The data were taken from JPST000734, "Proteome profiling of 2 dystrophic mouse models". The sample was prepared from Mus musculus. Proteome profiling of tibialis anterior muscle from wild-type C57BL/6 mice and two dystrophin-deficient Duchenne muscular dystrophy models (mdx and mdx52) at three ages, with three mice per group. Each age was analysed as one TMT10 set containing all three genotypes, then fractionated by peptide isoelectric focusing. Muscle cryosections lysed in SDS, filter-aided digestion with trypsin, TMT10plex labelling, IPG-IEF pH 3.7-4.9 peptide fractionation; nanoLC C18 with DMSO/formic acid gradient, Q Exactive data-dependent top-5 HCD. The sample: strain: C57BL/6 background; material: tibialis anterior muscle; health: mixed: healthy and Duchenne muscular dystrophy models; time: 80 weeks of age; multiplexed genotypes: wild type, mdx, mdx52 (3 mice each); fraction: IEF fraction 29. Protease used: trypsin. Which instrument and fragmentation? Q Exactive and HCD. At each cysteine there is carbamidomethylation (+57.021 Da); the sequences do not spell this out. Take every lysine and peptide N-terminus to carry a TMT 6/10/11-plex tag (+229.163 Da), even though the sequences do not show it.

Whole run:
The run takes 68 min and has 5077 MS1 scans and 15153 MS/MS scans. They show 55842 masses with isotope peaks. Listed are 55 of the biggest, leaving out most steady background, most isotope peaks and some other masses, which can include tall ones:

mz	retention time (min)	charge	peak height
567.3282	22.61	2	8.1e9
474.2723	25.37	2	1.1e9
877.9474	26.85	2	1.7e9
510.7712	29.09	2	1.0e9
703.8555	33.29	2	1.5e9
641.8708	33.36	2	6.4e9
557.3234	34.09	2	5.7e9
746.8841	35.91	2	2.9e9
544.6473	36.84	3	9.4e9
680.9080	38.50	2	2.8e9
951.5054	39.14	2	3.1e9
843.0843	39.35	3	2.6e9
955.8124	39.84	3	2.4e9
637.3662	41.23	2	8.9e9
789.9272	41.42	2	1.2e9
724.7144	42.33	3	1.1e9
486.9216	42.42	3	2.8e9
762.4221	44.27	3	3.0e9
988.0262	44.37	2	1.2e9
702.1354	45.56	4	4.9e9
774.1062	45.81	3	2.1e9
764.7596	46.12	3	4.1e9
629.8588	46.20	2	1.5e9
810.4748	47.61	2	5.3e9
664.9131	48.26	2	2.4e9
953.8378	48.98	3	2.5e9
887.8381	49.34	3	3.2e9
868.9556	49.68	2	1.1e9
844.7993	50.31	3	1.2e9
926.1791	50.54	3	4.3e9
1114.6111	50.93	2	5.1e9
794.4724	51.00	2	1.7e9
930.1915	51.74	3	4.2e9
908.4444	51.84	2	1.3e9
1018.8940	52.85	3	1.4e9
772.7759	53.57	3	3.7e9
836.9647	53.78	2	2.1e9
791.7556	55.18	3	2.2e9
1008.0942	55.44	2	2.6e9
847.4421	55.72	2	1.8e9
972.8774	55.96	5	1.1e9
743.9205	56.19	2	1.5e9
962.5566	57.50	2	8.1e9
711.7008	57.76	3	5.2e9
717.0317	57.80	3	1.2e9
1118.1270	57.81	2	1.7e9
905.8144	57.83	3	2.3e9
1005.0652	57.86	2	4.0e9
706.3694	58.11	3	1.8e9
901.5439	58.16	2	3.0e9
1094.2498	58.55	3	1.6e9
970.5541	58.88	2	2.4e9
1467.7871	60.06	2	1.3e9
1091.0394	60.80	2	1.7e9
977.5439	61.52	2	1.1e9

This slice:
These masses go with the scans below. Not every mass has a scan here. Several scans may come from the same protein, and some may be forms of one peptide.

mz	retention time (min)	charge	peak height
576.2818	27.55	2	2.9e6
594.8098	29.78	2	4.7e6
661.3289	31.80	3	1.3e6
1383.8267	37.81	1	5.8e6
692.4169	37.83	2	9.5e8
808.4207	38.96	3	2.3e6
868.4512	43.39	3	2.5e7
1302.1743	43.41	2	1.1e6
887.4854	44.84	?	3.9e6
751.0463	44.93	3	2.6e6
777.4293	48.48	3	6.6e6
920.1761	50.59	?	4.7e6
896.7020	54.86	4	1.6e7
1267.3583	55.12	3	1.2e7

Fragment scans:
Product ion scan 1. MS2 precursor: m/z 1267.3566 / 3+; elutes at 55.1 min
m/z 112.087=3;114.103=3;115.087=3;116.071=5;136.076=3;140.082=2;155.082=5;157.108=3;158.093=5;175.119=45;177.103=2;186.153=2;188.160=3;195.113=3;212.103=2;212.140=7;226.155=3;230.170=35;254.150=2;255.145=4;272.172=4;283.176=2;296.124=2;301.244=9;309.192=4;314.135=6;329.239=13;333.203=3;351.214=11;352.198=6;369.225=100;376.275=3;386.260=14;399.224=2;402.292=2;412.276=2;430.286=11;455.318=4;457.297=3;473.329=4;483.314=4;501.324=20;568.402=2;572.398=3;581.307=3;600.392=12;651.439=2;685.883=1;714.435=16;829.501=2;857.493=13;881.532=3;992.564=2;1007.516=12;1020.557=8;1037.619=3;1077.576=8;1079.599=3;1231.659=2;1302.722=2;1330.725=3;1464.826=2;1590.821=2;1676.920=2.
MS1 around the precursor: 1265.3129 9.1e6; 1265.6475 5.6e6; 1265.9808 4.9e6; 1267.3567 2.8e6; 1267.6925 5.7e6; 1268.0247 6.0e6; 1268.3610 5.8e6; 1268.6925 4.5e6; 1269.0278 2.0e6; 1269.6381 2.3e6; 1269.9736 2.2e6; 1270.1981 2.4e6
Annotation: y1 at 175.119, y2 at 272.172, y3 at 369.225, y5 at 581.307, y9 at 1007.516, b1 at 329.239, b2 at 430.286, b3 at 501.324, b4 at 600.392, b5 at 714.435, b6 at 857.493, b7 at 1020.557, b8 at 1077.576, b10 at 1231.659, b11 at 1330.725, y1-H2O at 157.108, y1-NH3 at 158.093, y2-NH3 at 255.145, y3-H2O at 351.214, y3-NH3 at 352.198, b2-H2O at 412.276, b3-H2O at 483.314, a1 at 301.244, a2 at 402.292, a3 at 473.329, a4 at 572.398, a6 at 829.501, a7 at 992.564, a11 at 1302.722, internal-GP at 155.082, internal-PP at 195.113, internal-GPG at 212.103, internal-PGV at 254.150, internal-PTD-H2O at 296.124, internal-PTD at 314.135, internal-PK at 455.318, internal-IPK at 568.402, internal-PKPV at 651.439, internal-PTDIPK at 881.532, imm(R-NH3) at 112.087, imm(Y) at 136.076, whole tag at 230.170
Proposed sequence: VTAVNE[+14.0157]YGPGVPTDIPKPVLASDPLSEPDPPR
ID confidence: 0.40
From: Titin (Ttn, A2ASS6), if the peptide is right

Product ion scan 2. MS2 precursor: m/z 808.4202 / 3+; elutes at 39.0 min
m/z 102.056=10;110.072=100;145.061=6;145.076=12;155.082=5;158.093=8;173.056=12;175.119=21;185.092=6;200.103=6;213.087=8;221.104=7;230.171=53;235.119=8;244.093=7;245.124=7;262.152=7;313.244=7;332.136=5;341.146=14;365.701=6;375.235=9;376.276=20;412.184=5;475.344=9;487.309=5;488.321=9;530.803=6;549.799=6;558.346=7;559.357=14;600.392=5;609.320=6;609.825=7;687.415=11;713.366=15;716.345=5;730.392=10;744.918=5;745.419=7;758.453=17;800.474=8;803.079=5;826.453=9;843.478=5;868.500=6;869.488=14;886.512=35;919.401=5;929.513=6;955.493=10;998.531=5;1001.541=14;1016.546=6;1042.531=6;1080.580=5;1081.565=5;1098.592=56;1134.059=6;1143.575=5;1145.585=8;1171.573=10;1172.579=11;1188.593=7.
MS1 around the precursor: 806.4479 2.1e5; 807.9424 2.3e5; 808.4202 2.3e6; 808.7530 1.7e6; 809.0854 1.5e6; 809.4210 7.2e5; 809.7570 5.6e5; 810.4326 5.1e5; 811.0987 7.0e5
Annotation: y1 at 376.276, y2 at 475.344, b5 at 716.345, y10-NH3++ at 744.918, imm(E) at 102.056, whole tag at 230.171, y10-NH3++ iso1 at 745.419
Proposed sequence: NEGGESDW[+31.9898]VRTEEVVVK
ID confidence: 0.35
From: Titin (Ttn, A2ASS6), if the peptide is right

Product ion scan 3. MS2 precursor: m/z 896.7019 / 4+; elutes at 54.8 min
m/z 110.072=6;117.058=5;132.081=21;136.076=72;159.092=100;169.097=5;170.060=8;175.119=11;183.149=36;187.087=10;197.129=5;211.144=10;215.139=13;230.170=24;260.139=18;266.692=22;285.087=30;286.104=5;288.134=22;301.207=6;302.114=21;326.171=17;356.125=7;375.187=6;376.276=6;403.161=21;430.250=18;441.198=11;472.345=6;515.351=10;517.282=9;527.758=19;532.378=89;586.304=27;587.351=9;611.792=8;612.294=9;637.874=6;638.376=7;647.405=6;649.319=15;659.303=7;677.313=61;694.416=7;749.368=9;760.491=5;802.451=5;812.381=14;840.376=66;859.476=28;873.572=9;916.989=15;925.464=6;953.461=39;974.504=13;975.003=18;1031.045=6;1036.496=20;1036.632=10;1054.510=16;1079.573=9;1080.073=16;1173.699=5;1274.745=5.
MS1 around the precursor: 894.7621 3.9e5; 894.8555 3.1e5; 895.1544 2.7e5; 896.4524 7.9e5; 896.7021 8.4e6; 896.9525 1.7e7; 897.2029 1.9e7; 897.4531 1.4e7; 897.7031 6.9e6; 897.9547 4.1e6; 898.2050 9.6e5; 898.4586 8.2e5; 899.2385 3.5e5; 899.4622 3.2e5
Annotation: y1 at 175.119, y2 at 532.378, y2++ at 266.692, y3 at 647.405, y4 at 760.491, y5 at 873.572, y6 at 1036.632, y7 at 1173.699, y7++ at 587.351, y8 at 1274.745, y8++ at 637.874, y9++ at 694.416, y11++ at 802.451, y13++ at 859.476, y14++ at 916.989, y15++ at 974.504, y16++ at 1031.045, y17++ at 1079.573, b1 at 301.207, b2 at 430.250, b3 at 517.282, b4 at 677.313, b5 at 840.376, b6 at 953.461, b7 at 1054.510, y2-NH3 at 515.351, b4-H2O at 659.303, b7-H2O at 1036.496, a4 at 649.319, a5 at 812.381, a6 at 925.464, internal-AP at 169.097, internal-PL-CO at 183.149, internal-LT-H2O at 197.129, internal-PL at 211.144, internal-LT at 215.139, internal-TW-CO at 260.139, internal-TW at 288.134, internal-WD at 302.114, internal-PLD at 326.171, internal-TWD at 403.161, internal-PLDN[+0.9840] at 441.198, imm(H) at 110.072, imm(Y) at 136.076, imm(W) at 159.092, whole tag at 230.170, y8++ iso1 at 638.376, y15++ iso1 at 975.003, y17++ iso1 at 1080.073
Proposed sequence: AESCYLTWDAPLDN[+0.9840]GGSEITHYIIDKR
ID confidence: 0.99
From: Titin (Ttn, A2ASS6)

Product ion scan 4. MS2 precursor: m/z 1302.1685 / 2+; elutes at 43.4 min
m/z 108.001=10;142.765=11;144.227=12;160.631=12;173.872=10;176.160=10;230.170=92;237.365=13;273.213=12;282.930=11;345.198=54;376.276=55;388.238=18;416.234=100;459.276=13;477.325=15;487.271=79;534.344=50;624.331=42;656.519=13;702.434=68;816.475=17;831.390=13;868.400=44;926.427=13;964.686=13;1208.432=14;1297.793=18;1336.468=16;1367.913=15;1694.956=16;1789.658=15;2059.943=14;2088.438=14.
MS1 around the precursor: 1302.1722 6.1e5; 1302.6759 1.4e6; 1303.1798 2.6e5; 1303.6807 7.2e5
Annotation: y1 at 376.276, y2 at 477.325, y3 at 534.344, y5 at 702.434, y6 at 816.475, b1 at 345.198, b2 at 416.234, b3 at 487.271, b4 at 624.331, b6 at 868.400, a2 at 388.238, a3 at 459.276, whole tag at 230.170
Proposed sequence: N[+0.9840]AAHEDGGIYSLTVENPAGTK
ID confidence: 0.99
From: Titin (Ttn, A2ASS6)

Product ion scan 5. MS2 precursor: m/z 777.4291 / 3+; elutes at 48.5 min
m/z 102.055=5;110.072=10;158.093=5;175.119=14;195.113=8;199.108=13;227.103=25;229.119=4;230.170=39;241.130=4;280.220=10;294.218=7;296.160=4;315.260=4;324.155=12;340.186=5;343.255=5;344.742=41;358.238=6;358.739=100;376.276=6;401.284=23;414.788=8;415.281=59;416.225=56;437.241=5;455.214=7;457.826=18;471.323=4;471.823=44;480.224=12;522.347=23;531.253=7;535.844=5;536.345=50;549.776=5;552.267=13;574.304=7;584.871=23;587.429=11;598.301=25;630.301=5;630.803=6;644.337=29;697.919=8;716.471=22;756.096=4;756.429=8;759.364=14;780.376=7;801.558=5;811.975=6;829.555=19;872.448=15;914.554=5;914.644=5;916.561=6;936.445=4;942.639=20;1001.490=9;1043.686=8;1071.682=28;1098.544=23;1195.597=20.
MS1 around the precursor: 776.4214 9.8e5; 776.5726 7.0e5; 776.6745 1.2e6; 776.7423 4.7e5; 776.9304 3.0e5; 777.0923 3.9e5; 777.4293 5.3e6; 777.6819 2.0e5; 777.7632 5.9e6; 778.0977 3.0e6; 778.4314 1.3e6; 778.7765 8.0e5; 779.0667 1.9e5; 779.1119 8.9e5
Annotation: y1 at 175.119, y4 at 480.224, y8 at 936.445, y11++ at 630.301, b1 at 587.429, b1++ at 294.218, b2 at 716.471, b2++ at 358.739, b3 at 829.555, b3++ at 415.281, b4 at 942.639, b4++ at 471.823, b5 at 1071.682, b5++ at 536.345, b6++ at 584.871, b8++ at 697.919, b10++ at 811.975, y1-NH3 at 158.093, y4-CH4SO at 416.225, y5-CH4SO at 531.253, y6-CH4SO at 644.337, y7-CH4SO at 759.364, y8-CH4SO at 872.448, y9-CH4SO at 1001.490, y10-CH4SO at 1098.544, y11-CH4SO at 1195.597, y11-CH4SO++ at 598.301, a3 at 801.558, a4 at 914.644, a5 at 1043.686, precursor-CH4SO+++ at 756.096, internal-PP at 195.113, internal-EP-CO at 199.108, internal-EP at 227.103, internal-ID at 229.119, internal-EPP at 324.155, internal-LEP at 340.186, internal-LEPP at 437.241, internal-PEID at 455.214, internal-PPEID at 552.267, imm(E) at 102.055, whole tag at 230.170, y11++ iso1 at 630.803, precursor-CH4SO+++ iso1 at 756.429
Proposed sequence: KEILEPPEIDLDASM[+15.9949]R
ID confidence: 0.99
From: Titin (Ttn, A2ASS6)

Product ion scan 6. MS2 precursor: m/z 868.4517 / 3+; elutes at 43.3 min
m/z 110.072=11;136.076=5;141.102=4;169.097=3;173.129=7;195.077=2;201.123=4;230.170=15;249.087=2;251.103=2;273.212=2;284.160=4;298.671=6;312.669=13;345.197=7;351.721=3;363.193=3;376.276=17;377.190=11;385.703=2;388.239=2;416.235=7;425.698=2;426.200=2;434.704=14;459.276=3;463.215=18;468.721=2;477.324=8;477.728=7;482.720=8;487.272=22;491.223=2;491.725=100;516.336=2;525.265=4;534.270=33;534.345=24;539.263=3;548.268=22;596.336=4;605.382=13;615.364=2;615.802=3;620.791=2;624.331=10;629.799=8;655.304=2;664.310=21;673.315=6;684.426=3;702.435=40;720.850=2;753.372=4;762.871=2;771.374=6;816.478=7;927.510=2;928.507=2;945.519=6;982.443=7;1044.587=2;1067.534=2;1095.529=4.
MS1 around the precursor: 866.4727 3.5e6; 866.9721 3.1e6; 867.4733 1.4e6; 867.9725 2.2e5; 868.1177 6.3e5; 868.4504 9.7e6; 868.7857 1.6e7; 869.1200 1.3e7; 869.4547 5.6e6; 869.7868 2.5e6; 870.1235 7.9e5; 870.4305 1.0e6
The same neutral mass as scan 4, at another charge and at about the same time. The peaks in common include that scan's b2, b3, b4, y1, y2, y3, y5 and y6.
Annotation: y1 at 376.276, y2 at 477.324, y3 at 534.345, y4 at 605.382, y5 at 702.435, y5++ at 351.721, y6 at 816.478, y7 at 945.519, y8 at 1044.587, b1 at 345.197, b2 at 416.235, b3 at 487.272, b4 at 624.331, b4++ at 312.669, b5 at 753.372, b5++ at 377.190, b6++ at 434.704, b7++ at 463.215, b8 at 982.443, b8++ at 491.725, b9 at 1095.529, b9++ at 548.268, b10++ at 629.799, b11++ at 673.315, y3-H2O at 516.336, y5-H2O at 684.426, y7-H2O at 927.510, b6-H2O++ at 425.698, b8-H2O++ at 482.720, b9-H2O++ at 539.263, b10-H2O++ at 620.791, b11-H2O++ at 664.310, b12-H2O++ at 720.850, b13-H2O++ at 771.374, a2 at 388.239, a3 at 459.276, a4 at 596.336, a9 at 1067.534, internal-PA-CO at 141.102, internal-PA at 169.097, internal-SL-CO at 173.129, internal-SL at 201.123, internal-YS at 251.103, imm(H) at 110.072, imm(Y) at 136.076, whole tag at 230.170, y7-H2O iso1 at 928.507
Proposed sequence: N[+0.9840]AAHEDGGIYSLTVENPAGTK
ID confidence: 0.99
From: Titin (Ttn, A2ASS6)

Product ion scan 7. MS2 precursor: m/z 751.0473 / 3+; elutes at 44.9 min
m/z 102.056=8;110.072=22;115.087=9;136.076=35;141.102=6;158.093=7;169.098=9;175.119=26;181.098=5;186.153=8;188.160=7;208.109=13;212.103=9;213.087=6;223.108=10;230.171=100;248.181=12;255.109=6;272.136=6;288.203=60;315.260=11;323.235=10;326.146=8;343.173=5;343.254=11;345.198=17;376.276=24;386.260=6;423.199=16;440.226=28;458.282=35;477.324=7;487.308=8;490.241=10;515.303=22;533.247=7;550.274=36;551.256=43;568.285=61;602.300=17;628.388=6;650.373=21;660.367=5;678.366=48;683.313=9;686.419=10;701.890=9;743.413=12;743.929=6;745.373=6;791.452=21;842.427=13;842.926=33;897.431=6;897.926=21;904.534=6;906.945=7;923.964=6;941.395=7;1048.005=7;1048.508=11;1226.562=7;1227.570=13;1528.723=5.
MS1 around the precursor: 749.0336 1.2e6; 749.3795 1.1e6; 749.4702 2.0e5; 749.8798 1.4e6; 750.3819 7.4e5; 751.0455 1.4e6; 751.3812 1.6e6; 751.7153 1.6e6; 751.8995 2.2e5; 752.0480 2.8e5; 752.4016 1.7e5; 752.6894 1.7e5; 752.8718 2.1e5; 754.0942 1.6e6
Annotation: y1 at 175.119, y2 at 272.136, y3 at 343.173, y4 at 440.226, y5 at 568.285, y6 at 683.313, y8 at 941.395, y15++ at 897.431, b1 at 343.254, b2 at 458.282, b3 at 515.303, b4 at 678.366, b5 at 791.452, b6 at 904.534, b12++ at 842.427, y1-NH3 at 158.093, y2-NH3 at 255.109, y3-NH3 at 326.146, y4-NH3 at 423.199, y4-NH3++ at 212.103, y5-H2O at 550.274, y5-NH3 at 551.256, a1 at 315.260, a3 at 487.308, a4 at 650.373, precursor-NH3+++ at 745.373, internal-PA-CO at 141.102, internal-PA at 169.098, imm(E) at 102.056, imm(Y) at 136.076, whole tag at 230.171
Proposed sequence: IDGYIISYREEDQPAD[-18.0106]R
ID confidence: 0.90
From: Titin (Ttn, A2ASS6)

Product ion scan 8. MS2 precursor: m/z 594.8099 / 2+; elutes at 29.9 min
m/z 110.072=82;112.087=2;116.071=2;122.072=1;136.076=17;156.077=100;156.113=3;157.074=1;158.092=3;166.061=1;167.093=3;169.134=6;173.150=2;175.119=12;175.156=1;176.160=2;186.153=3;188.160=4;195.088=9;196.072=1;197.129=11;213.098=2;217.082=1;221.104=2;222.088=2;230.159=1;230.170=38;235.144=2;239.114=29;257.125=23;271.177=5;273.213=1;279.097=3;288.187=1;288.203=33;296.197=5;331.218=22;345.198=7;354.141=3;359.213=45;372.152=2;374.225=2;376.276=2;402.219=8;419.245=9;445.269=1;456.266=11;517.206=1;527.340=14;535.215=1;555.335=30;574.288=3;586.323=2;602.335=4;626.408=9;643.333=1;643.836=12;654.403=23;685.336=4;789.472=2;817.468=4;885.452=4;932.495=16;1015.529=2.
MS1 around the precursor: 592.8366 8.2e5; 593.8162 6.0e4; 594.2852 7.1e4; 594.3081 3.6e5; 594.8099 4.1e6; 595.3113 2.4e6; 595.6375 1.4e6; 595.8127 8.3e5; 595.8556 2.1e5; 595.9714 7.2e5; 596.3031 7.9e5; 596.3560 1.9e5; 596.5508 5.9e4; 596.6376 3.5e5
Annotation: y1 at 156.077, y2 at 257.125, y3 at 372.152, y4 at 535.215, b1 at 359.213, b2 at 456.266, b3 at 555.335, b4 at 654.403, b5 at 817.468, b6 at 932.495, y2-H2O at 239.114, y3-H2O at 354.141, y4-H2O at 517.206, b7-H2O at 1015.529, a1 at 331.218, a3 at 527.340, a4 at 626.408, a5 at 789.472, internal-PV-CO at 169.134, internal-PV at 197.129, internal-DT at 217.082, internal-YD at 279.097, internal-PVV at 296.197, internal-PVVYD at 574.288, imm(H) at 110.072, imm(Y) at 136.076, whole tag at 230.170
Proposed sequence: EPVVYDTH
ID confidence: 0.99
From: Titin (Ttn, A2ASS6)

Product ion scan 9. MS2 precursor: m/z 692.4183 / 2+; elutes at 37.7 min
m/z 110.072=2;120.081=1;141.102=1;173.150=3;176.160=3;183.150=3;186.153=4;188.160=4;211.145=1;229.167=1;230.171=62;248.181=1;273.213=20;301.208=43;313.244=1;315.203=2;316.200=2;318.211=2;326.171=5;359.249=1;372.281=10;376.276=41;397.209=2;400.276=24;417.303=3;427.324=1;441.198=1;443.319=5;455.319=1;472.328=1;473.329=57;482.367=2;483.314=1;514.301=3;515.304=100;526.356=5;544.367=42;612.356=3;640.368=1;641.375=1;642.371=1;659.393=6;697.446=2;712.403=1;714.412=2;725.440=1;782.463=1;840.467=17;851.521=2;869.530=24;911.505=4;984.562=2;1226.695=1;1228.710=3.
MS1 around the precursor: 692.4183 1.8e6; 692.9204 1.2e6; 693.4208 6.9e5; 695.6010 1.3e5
Annotation: y1 at 376.276, y2 at 473.329, y3 at 544.367, y4 at 659.393, y6 at 869.530, y7 at 984.562, b1 at 301.208, b2 at 400.276, b3 at 515.304, b4 at 612.356, b5 at 725.440, b6 at 840.467, b7 at 911.505, y1-NH3 at 359.249, y2-H2O at 455.319, y3-H2O at 526.356, y4-NH3 at 642.371, y6-H2O at 851.521, a1 at 273.213, a2 at 372.281, a5 at 697.446, internal-PI-CO at 183.150, internal-PI at 211.145, internal-DPI at 326.171, internal-PIDA at 397.209, internal-DPID at 441.198, whole tag at 230.171
Proposed sequence: AVDPIDAPK
ID confidence: 0.99
From: Titin (Ttn, A2ASS6)

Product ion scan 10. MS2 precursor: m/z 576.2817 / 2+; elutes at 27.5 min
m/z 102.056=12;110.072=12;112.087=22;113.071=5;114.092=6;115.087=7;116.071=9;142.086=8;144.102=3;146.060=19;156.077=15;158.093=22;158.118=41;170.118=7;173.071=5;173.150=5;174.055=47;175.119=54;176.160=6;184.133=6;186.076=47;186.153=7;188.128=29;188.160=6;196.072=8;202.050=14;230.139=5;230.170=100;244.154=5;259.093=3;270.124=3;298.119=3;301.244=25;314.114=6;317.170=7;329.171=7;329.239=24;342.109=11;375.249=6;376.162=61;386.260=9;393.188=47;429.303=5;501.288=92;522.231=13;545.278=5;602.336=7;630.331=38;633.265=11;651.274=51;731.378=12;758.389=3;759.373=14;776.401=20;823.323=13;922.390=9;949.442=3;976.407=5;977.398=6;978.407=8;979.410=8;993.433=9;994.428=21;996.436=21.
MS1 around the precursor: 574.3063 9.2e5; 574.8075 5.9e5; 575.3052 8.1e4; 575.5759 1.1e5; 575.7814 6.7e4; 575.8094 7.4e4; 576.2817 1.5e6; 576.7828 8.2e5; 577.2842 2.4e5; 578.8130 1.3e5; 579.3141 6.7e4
Annotation: y1 at 175.119, y2 at 393.188, y3 at 522.231, y4 at 651.274, y6 at 823.323, b1 at 329.239, b2 at 386.260, b3 at 501.288, b4 at 630.331, b5 at 759.373, y1-NH3 at 158.093, y2-NH3 at 376.162, y4-H2O at 633.265, a1 at 301.244, a4 at 602.336, a5 at 731.378, internal-EE at 259.093, imm(E) at 102.056, imm(R-NH3) at 112.087, whole tag at 230.170
Proposed sequence: VGDEEW[+31.9898]R
ID confidence: 0.90
From: Titin (Ttn, A2ASS6)

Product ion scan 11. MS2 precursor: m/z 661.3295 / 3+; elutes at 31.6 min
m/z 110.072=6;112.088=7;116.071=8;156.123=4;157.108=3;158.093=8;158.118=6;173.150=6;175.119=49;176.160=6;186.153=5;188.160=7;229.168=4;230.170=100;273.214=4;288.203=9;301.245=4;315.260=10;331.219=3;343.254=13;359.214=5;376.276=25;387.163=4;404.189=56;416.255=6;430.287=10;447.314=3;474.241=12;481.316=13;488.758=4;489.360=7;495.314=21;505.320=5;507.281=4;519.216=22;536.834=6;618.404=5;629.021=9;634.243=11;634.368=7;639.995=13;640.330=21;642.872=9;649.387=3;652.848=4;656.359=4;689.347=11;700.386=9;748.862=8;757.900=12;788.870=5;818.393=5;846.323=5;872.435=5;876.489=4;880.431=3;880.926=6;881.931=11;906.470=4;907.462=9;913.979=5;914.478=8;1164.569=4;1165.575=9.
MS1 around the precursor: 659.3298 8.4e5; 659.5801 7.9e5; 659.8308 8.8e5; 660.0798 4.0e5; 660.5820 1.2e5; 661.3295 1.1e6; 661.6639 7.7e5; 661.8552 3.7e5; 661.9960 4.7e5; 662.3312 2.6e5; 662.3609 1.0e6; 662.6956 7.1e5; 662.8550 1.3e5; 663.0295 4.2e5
Annotation: y1 at 175.119, y4 at 404.189, y5 at 519.216, y6 at 634.243, y8 at 846.323, b1 at 343.254, b2 at 430.287, b4++ at 495.314, y1-H2O at 157.108, y1-NH3 at 158.093, y4-NH3 at 387.163, a1 at 315.260, precursor-CH4SO+++ at 639.995, imm(R-NH3) at 112.088, whole tag at 230.170, precursor-CH4SO+++ iso1 at 640.330
Proposed sequence: LSW[+15.9949]KM[+15.9949]PDDDGGDR
ID confidence: 0.90
From: Titin (Ttn, A2ASS6)

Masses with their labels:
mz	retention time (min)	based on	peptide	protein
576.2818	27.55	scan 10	VGDEEW[+31.9898]R	Ttn
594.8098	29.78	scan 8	EPVVYDTH	Ttn
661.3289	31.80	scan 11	LSW[+15.9949]KM[+15.9949]PDDDGGDR	Ttn
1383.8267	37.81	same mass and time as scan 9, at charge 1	AVDPIDAPK	Ttn
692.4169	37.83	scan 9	AVDPIDAPK	Ttn
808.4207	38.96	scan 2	NEGGESDW[+31.9898]VRTEEVVVK (only a guess)	Ttn, if the peptide is right
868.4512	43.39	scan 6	N[+0.9840]AAHEDGGIYSLTVENPAGTK	Ttn
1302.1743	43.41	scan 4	N[+0.9840]AAHEDGGIYSLTVENPAGTK	Ttn
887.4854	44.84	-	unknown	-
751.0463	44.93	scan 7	IDGYIISYREEDQPAD[-18.0106]R	Ttn
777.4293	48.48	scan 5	KEILEPPEIDLDASM[+15.9949]R	Ttn
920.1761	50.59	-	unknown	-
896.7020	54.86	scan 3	AESCYLTWDAPLDN[+0.9840]GGSEITHYIIDKR	Ttn
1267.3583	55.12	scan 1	VTAVNE[+14.0157]YGPGVPTDIPKPVLASDPLSEPDPPR (only a guess)	Ttn, if the peptide is right

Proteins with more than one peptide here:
- Scans 3, 4, 5, 6, 7, 8, 9, 10 and 11: 8 peptides of Titin (Ttn, A2ASS6). These scans cover residues 16463-16471, 17300-17326, 17719-17731, 17951-17958, 18943-18949, 19067-19087, 20387-20402 and 20619-20635 of its 35213 residues. Scans 1 and 2 may belong here too.